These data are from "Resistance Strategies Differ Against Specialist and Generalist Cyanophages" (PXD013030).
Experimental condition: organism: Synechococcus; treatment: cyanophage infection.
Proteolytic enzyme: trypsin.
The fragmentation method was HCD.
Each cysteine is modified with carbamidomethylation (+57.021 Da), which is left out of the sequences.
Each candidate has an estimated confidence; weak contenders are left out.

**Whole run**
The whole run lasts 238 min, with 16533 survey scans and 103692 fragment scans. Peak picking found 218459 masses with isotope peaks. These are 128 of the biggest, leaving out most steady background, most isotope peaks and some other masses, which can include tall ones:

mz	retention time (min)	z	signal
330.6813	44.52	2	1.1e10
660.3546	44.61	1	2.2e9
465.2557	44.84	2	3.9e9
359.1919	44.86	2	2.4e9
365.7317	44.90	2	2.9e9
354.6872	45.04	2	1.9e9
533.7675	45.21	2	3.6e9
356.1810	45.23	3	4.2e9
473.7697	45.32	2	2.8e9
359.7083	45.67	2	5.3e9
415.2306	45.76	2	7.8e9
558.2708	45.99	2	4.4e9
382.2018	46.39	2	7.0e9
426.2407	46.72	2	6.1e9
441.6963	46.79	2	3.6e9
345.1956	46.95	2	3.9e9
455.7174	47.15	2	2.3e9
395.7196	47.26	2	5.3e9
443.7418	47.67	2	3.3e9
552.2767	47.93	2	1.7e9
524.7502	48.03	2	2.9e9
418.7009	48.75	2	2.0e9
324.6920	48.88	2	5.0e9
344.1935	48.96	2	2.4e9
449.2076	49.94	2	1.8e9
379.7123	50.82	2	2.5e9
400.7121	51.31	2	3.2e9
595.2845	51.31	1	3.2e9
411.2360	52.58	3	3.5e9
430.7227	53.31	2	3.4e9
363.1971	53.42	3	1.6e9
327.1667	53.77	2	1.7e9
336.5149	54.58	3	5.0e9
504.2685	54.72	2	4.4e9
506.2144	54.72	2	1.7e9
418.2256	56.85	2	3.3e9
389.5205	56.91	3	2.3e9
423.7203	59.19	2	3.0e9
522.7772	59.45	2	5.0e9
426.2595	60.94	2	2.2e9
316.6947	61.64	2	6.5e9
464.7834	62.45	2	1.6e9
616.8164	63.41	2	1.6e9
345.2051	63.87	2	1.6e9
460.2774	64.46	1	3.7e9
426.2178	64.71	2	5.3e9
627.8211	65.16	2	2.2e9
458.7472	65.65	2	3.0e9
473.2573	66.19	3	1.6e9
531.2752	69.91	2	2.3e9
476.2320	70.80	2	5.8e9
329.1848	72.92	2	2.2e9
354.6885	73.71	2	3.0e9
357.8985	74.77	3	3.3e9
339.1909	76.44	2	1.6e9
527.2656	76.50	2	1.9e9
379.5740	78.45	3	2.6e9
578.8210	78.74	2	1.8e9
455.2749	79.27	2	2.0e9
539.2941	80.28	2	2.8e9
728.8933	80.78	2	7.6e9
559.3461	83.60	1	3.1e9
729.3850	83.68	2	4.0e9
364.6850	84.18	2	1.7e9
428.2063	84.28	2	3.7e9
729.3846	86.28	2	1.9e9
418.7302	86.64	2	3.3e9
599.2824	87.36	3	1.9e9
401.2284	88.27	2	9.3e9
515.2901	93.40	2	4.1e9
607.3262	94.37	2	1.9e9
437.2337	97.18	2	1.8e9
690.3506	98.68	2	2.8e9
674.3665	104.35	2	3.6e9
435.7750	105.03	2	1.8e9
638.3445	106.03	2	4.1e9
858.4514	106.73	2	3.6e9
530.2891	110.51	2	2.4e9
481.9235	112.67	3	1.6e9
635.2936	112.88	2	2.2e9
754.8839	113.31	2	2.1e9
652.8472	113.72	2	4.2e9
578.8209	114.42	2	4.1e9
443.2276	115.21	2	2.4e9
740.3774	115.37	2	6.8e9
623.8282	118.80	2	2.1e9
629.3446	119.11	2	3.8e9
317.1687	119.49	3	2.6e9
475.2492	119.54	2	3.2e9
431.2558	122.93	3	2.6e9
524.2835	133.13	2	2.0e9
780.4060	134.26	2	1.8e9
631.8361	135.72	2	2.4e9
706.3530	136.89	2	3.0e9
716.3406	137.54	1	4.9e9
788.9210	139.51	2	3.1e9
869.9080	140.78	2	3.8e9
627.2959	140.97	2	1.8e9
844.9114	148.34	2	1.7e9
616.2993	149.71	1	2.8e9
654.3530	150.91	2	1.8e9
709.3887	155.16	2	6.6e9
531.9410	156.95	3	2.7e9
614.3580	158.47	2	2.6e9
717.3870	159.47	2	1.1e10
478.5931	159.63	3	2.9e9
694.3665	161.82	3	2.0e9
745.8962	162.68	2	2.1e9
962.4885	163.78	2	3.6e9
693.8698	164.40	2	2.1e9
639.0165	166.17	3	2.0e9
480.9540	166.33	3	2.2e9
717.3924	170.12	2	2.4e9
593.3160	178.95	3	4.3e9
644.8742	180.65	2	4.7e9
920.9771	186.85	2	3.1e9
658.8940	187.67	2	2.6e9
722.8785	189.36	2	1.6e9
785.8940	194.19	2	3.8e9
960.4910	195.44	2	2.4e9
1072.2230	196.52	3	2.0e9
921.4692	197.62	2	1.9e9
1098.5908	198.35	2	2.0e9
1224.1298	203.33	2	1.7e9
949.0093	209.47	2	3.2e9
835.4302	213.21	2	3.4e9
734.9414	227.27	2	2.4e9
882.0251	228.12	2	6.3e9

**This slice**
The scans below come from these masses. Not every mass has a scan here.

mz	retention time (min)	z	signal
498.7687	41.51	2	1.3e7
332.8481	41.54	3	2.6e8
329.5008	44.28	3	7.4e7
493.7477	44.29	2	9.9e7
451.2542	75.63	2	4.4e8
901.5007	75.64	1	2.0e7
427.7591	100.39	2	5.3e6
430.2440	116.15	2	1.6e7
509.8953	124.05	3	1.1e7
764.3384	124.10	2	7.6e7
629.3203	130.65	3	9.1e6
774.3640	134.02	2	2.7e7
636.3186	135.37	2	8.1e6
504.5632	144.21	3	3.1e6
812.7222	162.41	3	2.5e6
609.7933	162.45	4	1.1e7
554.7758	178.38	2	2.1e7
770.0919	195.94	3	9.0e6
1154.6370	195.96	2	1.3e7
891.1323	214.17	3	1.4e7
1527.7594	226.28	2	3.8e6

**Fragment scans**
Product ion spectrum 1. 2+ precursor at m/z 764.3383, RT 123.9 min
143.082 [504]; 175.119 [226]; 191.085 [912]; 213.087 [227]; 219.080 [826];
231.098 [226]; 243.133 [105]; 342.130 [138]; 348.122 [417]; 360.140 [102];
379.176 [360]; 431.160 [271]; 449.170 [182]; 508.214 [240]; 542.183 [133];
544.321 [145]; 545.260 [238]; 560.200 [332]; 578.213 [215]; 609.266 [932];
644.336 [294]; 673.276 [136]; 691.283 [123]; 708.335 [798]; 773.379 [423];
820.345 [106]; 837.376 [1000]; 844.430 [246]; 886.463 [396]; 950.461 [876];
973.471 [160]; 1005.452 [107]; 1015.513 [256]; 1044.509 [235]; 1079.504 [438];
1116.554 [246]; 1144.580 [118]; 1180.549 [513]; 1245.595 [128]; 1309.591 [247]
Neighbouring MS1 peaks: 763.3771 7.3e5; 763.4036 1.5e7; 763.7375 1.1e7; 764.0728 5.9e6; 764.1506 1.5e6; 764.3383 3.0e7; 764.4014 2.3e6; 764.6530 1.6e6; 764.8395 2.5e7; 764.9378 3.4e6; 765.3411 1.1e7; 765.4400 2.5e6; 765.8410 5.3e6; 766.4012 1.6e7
Identified fragments: 175.119 [y1]; 379.176 [y3]; 508.214 [y4]; 609.266 [y5]; 708.335 [y6]; 837.376 [y7]; 950.461 [y8]; 1079.504 [y9]; 1180.549 [y10]; 1309.591 [y11]; 219.080 [b2]; 348.122 [b3]; 449.170 [b4]; 578.213 [b5]; 820.345 [b7]; 644.336 [y6-CH4SO]; 773.379 [y7-CH4SO]; 886.463 [y8-CH4SO]; 1116.554 [y10-CH4SO]; 1245.595 [y11-CH4SO]; 431.160 [b4-H2O]; 560.200 [b5-H2O]; 191.085 [a2]; 213.087 [int(ET-H2O)]; 231.098 [int(ET)]; 243.133 [int(EL)]; 342.130 [int(ETE-H2O)]; 360.140 [int(ETE)]
Interpretation: SMETELEVTEGM(ox)R (secure)

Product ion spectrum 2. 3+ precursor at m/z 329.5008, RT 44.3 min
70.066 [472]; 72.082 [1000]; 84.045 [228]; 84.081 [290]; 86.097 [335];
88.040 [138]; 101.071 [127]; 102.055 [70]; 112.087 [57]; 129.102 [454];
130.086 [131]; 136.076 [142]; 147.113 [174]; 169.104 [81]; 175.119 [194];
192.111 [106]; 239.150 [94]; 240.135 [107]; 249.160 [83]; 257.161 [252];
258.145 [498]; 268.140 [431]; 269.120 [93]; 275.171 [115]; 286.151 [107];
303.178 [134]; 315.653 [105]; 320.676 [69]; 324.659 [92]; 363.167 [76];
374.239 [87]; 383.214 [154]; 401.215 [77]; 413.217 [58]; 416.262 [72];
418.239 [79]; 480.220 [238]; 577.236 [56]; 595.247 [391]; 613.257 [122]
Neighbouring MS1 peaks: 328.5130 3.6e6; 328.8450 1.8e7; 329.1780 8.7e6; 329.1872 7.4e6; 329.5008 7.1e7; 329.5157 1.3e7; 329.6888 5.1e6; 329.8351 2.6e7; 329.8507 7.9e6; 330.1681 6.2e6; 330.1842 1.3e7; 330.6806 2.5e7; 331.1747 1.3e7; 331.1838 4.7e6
Identified fragments: 147.113 [y1]; 275.171 [y2]; 374.239 [y3]; 286.151 [b2]; 613.257 [b5]; 129.102 [y1-H2O]; 130.086 [y1-NH3]; 257.161 [y2-H2O]; 258.145 [y2-NH3]; 268.140 [b2-H2O]; 480.220 [b4-H2O]; 595.247 [b5-H2O]; 102.055 [a1]; 70.066 [Imm-P]; 72.082 [Imm-V]; 84.045 [Imm-E-H2O]; 84.081 [Imm-K-NH3]; 88.040 [Imm-D]; 101.071 [Imm-Q]; 112.087 [Imm-R-NH3]
Interpretation: ERPDDVQK (secure)

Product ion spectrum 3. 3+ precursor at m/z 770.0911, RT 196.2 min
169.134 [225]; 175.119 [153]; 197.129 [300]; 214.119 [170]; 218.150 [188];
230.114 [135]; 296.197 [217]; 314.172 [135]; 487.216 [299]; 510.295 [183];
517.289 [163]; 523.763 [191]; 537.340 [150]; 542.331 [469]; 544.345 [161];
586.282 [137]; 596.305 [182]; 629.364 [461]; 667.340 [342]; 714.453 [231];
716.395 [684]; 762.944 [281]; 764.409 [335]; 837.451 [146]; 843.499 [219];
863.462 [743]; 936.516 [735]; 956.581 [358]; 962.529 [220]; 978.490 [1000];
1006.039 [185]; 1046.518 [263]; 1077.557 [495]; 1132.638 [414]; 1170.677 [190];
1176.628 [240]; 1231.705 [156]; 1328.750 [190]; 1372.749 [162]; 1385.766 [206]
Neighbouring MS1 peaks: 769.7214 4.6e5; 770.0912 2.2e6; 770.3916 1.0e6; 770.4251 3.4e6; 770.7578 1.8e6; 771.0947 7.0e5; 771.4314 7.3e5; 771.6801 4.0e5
Identified fragments: 218.150 [y2]; 542.331 [y5]; 629.364 [y6]; 716.395 [y7]; 863.462 [y8]; 978.490 [y9]; 1077.557 [y10]; 1176.628 [y11]; 1372.749 [y13]; 537.340 [b6]; 936.516 [b10]; 1132.638 [b12]; 1231.705 [b13]; 764.409 [precursor-NH3^3+]; 169.134 [int(VP-CO)]; 197.129 [int(VP)]; 296.197 [int(PVV)]; 314.172 [int(VVD)]; 510.295 [int(PVVVD)]; 596.305 [int(PAVEQA)]
Interpretation: LGVPAVEQAAPVVVDFSSPNIAK (probable)

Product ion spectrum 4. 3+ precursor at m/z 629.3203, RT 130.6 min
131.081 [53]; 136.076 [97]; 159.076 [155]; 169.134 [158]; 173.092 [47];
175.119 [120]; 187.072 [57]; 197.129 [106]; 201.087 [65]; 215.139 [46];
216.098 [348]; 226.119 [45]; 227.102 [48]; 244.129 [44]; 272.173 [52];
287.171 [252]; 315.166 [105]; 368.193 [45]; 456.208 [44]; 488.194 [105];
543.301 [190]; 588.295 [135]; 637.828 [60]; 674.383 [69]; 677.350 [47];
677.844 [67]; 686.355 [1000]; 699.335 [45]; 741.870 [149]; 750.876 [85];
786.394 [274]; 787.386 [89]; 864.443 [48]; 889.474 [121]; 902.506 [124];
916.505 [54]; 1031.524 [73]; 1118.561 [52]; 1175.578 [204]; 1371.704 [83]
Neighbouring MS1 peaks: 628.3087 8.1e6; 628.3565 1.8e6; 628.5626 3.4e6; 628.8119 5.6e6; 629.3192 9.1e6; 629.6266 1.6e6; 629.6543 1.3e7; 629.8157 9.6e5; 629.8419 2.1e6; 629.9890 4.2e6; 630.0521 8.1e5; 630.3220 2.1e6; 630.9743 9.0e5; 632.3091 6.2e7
Identified fragments: 175.119 [y1]; 916.505 [y7]; 1031.524 [y8]; 1118.561 [y9]; 1175.578 [y10]; 588.295 [y10^2+]; 637.828 [y11^2+]; 1371.704 [y12]; 686.355 [y12^2+]; 750.876 [y13^2+]; 786.394 [y14^2+]; 864.443 [y16^2+]; 159.076 [b2]; 216.098 [b3]; 315.166 [b4]; 543.301 [y4-NH3]; 677.350 [y12-H2O^2+]; 677.844 [y12-NH3^2+]; 741.870 [y13-H2O^2+]; 368.193 [b5-H2O]; 131.081 [a2]; 287.171 [a4]; 169.134 [int(PV-CO)]; 173.092 [int(AE-CO)]; 197.129 [int(PV)]; 201.087 [int(AE)]; 226.119 [int(VGS-H2O)]; 227.102 [int(EP)]; 244.129 [int(VGS)]; 456.208 [int(PVGSD)]
Interpretation: TGGVAEPVGSDELNAWKR (secure)

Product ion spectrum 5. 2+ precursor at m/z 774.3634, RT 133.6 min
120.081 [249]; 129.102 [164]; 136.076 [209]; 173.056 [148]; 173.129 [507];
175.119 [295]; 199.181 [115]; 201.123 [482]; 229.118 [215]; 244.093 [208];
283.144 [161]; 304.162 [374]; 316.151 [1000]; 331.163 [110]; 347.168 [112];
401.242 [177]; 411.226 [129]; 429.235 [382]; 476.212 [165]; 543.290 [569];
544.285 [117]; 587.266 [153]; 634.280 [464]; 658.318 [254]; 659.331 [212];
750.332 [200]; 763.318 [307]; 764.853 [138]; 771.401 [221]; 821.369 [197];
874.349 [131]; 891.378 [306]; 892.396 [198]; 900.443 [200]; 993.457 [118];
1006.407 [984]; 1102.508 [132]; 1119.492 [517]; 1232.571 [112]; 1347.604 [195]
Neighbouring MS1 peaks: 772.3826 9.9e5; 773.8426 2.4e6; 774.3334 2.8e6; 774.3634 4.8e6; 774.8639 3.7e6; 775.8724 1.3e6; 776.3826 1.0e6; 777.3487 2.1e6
Identified fragments: 175.119 [y1]; 304.162 [y2]; 476.212 [y4]; 634.280 [y6]; 763.318 [y7]; 891.378 [y8]; 1006.407 [y9]; 1119.492 [y10]; 1232.571 [y11]; 1347.604 [y12]; 201.123 [b2]; 316.151 [b3]; 429.235 [b4]; 874.349 [y8-NH3]; 411.226 [b4-H2O]; 173.129 [a2]; 401.242 [a4]; 173.056 [int(GD)]; 229.118 [int(LD)]; 244.093 [int(DQ)]
Interpretation: SLDLLDQEGTGDER (secure)

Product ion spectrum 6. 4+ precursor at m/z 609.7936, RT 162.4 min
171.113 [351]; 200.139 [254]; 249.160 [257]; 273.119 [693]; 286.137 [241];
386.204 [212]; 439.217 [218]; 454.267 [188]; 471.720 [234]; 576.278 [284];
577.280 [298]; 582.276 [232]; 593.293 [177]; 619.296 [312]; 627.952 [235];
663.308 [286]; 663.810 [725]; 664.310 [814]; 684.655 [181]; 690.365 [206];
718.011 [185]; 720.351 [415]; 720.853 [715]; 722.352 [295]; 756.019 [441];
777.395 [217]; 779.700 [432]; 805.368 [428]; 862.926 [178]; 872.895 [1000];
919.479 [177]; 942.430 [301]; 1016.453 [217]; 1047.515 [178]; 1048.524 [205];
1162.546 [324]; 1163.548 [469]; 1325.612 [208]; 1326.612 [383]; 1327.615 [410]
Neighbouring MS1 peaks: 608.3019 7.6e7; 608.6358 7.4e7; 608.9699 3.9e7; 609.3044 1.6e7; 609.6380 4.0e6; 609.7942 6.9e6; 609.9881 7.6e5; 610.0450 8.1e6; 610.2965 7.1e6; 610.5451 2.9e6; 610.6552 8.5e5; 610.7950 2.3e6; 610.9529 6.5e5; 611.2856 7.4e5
Identified fragments: 619.296 [y5]; 805.368 [y6]; 942.430 [y7]; 471.720 [y7^2+]; 872.895 [y15^2+]; 627.952 [y16^3+]; 684.655 [y18^3+]; 756.019 [y20^3+]; 779.700 [y21^3+]; 171.113 [b2]; 286.137 [b3]
Interpretation: VADVVAHPDFAESGVHWSWGNR (probable)
Probable second peptide in the scan: TGNLLYDEDLLHYEK [z=3] - 273.119 [b3]; 386.204 [b4]; 439.217 [y3]; 576.278 [y4]

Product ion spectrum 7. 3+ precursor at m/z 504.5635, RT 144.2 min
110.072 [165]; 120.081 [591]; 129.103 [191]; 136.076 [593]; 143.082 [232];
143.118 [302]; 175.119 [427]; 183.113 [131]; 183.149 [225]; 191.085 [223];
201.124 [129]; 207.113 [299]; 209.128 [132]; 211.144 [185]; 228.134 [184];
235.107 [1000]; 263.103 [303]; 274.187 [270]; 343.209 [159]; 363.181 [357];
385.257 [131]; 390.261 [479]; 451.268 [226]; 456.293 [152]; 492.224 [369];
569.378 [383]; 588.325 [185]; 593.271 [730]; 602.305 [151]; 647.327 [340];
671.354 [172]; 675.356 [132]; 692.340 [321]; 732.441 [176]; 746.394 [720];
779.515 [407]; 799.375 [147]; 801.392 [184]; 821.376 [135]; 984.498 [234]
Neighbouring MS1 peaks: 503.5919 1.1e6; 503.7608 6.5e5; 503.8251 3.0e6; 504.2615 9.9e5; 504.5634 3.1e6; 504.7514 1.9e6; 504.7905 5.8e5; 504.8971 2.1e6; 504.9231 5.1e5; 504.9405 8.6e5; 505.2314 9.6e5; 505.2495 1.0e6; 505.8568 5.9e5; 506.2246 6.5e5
Against scan 1, the neutral mass is about 15.99 Da lighter. Shared peaks include scan 1's y1. Shifted by that mass: that scan's y3 to 363.181, y4 to 492.224, y5 to 593.271, y6 to 692.340, y7 to 821.376.
Identified fragments: 175.119 [y1]; 363.181 [y3]; 492.224 [y4]; 593.271 [y5]; 692.340 [y6]; 821.376 [y7]; 191.085 [a2]
Interpretation: SMETELEVTEGMR (secure)
Probable second peptide in the scan: LNPLLLPAR [z=2] - 228.134 [b2]; 343.209 [y3]; 456.293 [y4]; 569.378 [y5]; 779.515 [y7]

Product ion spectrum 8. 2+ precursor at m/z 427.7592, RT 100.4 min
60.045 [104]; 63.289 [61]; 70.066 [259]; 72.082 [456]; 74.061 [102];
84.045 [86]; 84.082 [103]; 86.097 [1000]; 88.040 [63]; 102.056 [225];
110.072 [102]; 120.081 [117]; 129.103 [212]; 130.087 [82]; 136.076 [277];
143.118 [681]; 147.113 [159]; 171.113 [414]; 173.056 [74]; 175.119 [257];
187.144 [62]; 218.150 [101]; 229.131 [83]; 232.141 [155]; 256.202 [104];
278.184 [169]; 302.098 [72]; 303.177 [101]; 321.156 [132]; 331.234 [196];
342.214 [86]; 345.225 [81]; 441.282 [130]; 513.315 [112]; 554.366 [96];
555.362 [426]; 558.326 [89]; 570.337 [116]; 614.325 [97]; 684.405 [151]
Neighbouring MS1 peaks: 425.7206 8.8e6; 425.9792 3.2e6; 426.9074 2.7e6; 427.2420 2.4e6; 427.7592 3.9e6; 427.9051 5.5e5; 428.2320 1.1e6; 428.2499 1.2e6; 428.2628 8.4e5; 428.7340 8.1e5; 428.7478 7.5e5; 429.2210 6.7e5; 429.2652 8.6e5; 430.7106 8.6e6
Identified fragments: 175.119 [y1]; 232.141 [y2]; 345.225 [y3]; 555.362 [y5]; 278.184 [y5^2+]; 684.405 [y6]; 171.113 [b2]; 441.282 [y4-NH3]; 143.118 [a2]; 70.066 [Imm-P]; 72.082 [Imm-V]; 84.045 [Imm-E-H2O]; 86.097 [Imm-L/I]; 102.056 [Imm-E]
Interpretation: AVEPLLGR (secure)

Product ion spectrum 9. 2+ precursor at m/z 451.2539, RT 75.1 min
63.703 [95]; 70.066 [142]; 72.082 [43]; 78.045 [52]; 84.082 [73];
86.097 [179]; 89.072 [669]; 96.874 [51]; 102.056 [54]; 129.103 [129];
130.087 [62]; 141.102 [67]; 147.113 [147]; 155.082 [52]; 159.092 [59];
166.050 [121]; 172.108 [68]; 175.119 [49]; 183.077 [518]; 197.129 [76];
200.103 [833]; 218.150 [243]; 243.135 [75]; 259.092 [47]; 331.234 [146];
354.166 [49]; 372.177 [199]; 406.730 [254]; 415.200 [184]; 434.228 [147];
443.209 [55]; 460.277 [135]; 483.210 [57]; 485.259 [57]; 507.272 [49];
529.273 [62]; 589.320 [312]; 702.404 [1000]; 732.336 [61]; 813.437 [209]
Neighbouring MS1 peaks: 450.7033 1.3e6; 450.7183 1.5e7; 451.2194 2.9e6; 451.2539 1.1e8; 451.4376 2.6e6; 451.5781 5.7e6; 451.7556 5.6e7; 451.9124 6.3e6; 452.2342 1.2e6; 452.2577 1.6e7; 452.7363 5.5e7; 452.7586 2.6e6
Identified fragments: 147.113 [y1]; 218.150 [y2]; 331.234 [y3]; 460.277 [y4]; 589.320 [y5]; 702.404 [y6]; 200.103 [b2]; 129.103 [y1-H2O]; 130.087 [y1-NH3]; 813.437 [y7-NH3]; 406.730 [y7-H2O^2+]; 183.077 [b2-NH3]; 172.108 [a2]; 243.135 [int(LE)]; 259.092 [int(EE)]; 354.166 [int(LEE-H2O)]; 372.177 [int(LEE)]; 485.259 [int(LEEI)]; 84.082 [Imm-K-NH3]; 86.097 [Imm-L/I]; 102.056 [Imm-E]
Interpretation: AQLEEIAK (secure)

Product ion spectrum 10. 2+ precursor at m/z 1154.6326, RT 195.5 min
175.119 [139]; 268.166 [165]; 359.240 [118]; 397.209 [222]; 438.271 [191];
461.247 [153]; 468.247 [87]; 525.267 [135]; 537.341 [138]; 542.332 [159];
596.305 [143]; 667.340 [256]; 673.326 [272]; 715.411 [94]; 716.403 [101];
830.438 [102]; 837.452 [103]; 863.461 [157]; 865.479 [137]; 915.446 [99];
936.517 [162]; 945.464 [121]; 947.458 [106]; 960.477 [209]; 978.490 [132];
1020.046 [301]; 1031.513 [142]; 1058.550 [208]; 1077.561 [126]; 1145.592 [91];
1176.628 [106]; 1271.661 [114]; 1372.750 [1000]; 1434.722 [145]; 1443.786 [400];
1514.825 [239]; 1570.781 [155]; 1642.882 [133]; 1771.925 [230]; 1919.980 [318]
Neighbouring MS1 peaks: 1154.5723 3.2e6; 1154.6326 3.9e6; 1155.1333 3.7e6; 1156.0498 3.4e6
The same neutral mass as scan 3, at another charge. Recurring here: that scan's b6, b10, y5, y8, y9, y10, y11 and y13.
Identified fragments: 542.332 [y5]; 863.461 [y8]; 978.490 [y9]; 1077.561 [y10]; 1176.628 [y11]; 1372.750 [y13]; 1443.786 [y14]; 1514.825 [y15]; 1642.882 [y16]; 1771.925 [y17]; 1020.046 [y20^2+]; 438.271 [b5]; 537.341 [b6]; 865.479 [b9]; 936.517 [b10]; 960.477 [y9-H2O]; 268.166 [int(VPA)]; 397.209 [int(PAVE)]; 525.267 [int(PAVEQ)]; 596.305 [int(PAVEQA)]
Interpretation: LGVPAVEQAAPVVVDFSSPNIAK (secure)

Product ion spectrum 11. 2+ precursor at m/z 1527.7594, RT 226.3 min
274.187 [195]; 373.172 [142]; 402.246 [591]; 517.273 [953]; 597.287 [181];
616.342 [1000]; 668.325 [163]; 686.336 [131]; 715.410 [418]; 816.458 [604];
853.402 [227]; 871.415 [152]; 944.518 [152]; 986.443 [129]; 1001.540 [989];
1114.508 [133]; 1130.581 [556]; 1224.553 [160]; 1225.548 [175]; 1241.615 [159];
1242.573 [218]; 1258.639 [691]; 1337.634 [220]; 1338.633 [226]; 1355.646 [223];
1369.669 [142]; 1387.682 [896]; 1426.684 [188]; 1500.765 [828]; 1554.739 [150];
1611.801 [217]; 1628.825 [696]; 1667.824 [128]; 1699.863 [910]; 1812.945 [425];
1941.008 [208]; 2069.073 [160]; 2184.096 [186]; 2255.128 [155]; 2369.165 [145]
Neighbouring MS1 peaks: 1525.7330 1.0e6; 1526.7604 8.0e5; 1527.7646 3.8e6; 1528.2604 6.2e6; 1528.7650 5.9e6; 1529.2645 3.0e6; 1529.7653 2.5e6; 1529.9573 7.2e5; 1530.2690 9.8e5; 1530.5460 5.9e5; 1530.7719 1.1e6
Identified fragments: 274.187 [y2]; 402.246 [y3]; 517.273 [y4]; 616.342 [y5]; 715.410 [y6]; 816.458 [y7]; 944.518 [y8]; 1001.540 [y9]; 1130.581 [y10]; 1258.639 [y11]; 1387.682 [y12]; 1500.765 [y13]; 1628.825 [y14]; 1699.863 [y15]; 1812.945 [y16]; 1941.008 [y17]; 2069.073 [y18]; 2184.096 [y19]; 2255.128 [y20]; 2369.165 [y21]; 686.336 [b7]; 871.415 [b9]; 986.443 [b10]; 1114.508 [b11]; 1355.646 [b13]; 1426.684 [b14]; 1554.739 [b15]; 1667.824 [b16]; 1241.615 [y11-NH3]; 1369.669 [y12-H2O]; 1611.801 [y14-NH3]; 597.287 [b6-H2O]; 668.325 [b7-H2O]; 853.402 [b9-H2O]; 1224.553 [b12-H2O]; 1337.634 [b13-H2O]; 373.172 [int(ISN(deam)G)]; 1225.548 [b12-H2O M+1]; 1338.633 [b13-H2O M+1]
Interpretation: EISN(deam)GIANADQQLAQLEQEGQTVVDQVR (probable)

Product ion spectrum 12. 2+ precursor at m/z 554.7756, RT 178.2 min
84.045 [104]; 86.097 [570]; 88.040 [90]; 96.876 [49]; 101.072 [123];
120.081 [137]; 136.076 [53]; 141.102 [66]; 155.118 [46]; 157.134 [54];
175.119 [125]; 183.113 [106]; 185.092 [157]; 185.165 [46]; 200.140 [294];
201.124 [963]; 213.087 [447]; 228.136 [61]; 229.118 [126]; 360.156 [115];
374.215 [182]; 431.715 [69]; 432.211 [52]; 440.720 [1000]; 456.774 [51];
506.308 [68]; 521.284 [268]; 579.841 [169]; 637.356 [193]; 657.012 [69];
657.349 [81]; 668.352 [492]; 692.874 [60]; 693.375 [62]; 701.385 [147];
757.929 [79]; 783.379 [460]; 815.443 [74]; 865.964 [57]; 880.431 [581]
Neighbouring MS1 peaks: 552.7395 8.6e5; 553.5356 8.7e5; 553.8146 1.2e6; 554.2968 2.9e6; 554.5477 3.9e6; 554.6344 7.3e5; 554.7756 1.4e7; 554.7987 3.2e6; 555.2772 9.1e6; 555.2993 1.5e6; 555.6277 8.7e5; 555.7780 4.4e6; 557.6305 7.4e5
Identified fragments: 175.119 [y1]; 374.215 [y3]; 521.284 [y4]; 668.352 [y5]; 783.379 [y6]; 880.431 [y7]; 440.720 [y7^2+]; 229.118 [b2]; 431.715 [y7-H2O^2+]; 432.211 [y7-NH3^2+]; 88.040 [a1]; 201.124 [a2]; 185.092 [int(PD-CO)]; 213.087 [int(PD)]; 360.156 [int(PDF)]; 84.045 [Imm-Q-NH3]; 86.097 [Imm-L/I]; 101.072 [Imm-Q]; 120.081 [Imm-F]
Interpretation: DLPDFFAQR (secure)

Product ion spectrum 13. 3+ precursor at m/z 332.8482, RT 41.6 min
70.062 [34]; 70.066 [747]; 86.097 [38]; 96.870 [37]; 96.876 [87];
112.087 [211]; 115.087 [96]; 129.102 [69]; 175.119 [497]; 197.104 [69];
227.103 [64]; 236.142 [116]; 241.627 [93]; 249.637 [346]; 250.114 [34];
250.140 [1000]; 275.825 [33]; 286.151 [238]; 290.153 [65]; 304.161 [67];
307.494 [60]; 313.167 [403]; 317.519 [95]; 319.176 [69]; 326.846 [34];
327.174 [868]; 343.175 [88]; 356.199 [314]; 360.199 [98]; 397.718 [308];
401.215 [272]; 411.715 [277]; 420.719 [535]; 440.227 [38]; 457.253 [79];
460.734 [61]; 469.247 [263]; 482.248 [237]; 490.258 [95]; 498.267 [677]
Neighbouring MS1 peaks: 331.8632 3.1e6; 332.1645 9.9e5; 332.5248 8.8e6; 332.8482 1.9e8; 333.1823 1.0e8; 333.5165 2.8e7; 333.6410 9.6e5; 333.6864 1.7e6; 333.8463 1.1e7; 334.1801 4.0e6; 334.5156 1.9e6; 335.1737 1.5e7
Identified fragments: 175.119 [y1]; 304.161 [y2]; 401.215 [y3]; 498.267 [y4]; 249.637 [y4^2+]; 356.199 [y6^2+]; 420.719 [y7^2+]; 286.151 [b2]; 343.175 [b3]; 250.140 [b4^2+]; 411.715 [b7^2+]; 319.176 [y5-NH3^2+]; 482.248 [b4-NH3]; 241.627 [b4-NH3^2+]; 290.153 [b5-NH3^2+]; 326.846 [precursor-H2O^3+]; 327.174 [precursor-NH3^3+]; 227.103 [int(PE)]; 440.227 [int(EGRP)]; 70.066 [Imm-P]; 112.087 [Imm-R-NH3]
Interpretation: REGRPPER (probable)

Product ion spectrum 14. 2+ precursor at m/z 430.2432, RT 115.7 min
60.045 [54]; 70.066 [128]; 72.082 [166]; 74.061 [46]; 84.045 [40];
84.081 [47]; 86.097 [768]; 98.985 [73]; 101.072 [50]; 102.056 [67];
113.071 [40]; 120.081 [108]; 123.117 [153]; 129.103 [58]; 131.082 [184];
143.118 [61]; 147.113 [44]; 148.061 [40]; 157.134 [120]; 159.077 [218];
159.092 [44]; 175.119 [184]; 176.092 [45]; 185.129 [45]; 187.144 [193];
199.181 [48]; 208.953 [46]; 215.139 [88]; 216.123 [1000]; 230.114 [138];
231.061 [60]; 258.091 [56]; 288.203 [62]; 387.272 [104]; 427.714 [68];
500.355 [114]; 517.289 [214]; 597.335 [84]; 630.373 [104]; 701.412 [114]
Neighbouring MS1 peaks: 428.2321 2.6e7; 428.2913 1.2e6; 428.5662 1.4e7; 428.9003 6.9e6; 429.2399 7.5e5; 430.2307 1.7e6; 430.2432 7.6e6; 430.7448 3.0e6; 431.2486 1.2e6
Identified fragments: 175.119 [y1]; 517.289 [y4]; 630.373 [y5]; 701.412 [y6]; 159.077 [b2]; 230.114 [b3]; 60.045 [a1]; 131.082 [a2]; 157.134 [int(AL-CO)]; 185.129 [int(AL)]; 72.082 [Imm-V]; 86.097 [Imm-L/I]; 159.092 [Imm-W]
Interpretation: SAALGWVR (probable)

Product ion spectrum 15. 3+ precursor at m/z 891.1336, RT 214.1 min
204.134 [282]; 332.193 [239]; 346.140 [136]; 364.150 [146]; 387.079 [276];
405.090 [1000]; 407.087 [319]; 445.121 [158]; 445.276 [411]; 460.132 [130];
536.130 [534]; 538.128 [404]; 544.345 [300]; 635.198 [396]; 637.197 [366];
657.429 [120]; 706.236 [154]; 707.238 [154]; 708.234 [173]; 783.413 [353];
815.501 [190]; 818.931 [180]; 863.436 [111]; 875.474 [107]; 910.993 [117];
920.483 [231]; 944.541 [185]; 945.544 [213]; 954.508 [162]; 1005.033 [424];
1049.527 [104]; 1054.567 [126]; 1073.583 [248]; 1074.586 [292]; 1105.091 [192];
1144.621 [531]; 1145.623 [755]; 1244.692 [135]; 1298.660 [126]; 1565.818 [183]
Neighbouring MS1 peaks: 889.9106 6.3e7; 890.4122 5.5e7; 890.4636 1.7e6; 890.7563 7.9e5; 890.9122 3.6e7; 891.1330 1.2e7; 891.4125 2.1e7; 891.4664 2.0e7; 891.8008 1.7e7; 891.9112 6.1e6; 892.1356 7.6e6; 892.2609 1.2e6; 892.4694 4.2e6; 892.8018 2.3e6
Identified fragments: 863.436 [y8]; 1298.660 [y12]; 1565.818 [y15]; 783.413 [y15^2+]; 818.931 [y16^2+]; 875.474 [y17^2+]; 910.993 [y18^2+]; 954.508 [y19^2+]; 1005.033 [y20^2+]; 1054.567 [y21^2+]; 1105.091 [y22^2+]; 364.150 [b3]; 1145.623 [y23-H2O^2+]; 346.140 [b3-H2O]
Interpretation: FDTVTVTSALAPAVHQAVGEAGFNLR (probable)

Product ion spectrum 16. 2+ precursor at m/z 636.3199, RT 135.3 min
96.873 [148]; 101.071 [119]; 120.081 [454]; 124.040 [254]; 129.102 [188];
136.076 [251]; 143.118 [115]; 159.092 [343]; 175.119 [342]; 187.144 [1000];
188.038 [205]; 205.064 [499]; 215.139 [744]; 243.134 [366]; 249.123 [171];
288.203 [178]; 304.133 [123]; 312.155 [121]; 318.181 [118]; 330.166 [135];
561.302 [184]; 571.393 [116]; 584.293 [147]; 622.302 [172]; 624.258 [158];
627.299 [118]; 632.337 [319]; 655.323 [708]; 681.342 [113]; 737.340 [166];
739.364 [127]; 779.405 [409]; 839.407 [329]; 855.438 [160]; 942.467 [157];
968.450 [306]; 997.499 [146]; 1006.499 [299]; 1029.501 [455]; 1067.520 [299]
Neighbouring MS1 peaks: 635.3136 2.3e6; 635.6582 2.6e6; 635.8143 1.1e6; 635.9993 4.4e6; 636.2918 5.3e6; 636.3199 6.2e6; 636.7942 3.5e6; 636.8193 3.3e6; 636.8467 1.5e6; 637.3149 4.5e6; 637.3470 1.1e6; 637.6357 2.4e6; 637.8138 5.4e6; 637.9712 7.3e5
Identified fragments: 175.119 [y1]; 288.203 [y2]; 561.302 [y5]; 632.337 [y6]; 779.405 [y7]; 942.467 [y8]; 1029.501 [y9]; 243.134 [b2]; 330.166 [b3]; 312.155 [b3-H2O]; 215.139 [a2]; 120.081 [Imm-F]; 136.076 [Imm-Y]
Interpretation: LESYFASGELR (secure)

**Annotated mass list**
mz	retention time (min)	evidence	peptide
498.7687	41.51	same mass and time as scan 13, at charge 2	REGRPPER
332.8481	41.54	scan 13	REGRPPER
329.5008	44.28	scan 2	ERPDDVQK
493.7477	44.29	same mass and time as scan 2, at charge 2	ERPDDVQK
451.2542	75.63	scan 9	AQLEEIAK
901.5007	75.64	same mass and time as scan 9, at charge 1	AQLEEIAK
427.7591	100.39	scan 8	AVEPLLGR
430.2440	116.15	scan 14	SAALGWVR
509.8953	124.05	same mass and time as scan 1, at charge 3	SMETELEVTEGM(ox)R
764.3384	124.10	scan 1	SMETELEVTEGM(ox)R
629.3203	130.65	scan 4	TGGVAEPVGSDELNAWKR
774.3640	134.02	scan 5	SLDLLDQEGTGDER
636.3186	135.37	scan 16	LESYFASGELR
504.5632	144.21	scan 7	SMETELEVTEGMR
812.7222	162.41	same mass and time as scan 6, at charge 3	VADVVAHPDFAESGVHWSWGNR
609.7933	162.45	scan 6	VADVVAHPDFAESGVHWSWGNR
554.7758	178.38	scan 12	DLPDFFAQR
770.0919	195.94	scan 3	LGVPAVEQAAPVVVDFSSPNIAK
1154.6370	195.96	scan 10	LGVPAVEQAAPVVVDFSSPNIAK
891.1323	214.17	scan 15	FDTVTVTSALAPAVHQAVGEAGFNLR
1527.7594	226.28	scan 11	EISN(deam)GIANADQQLAQLEQEGQTVVDQVR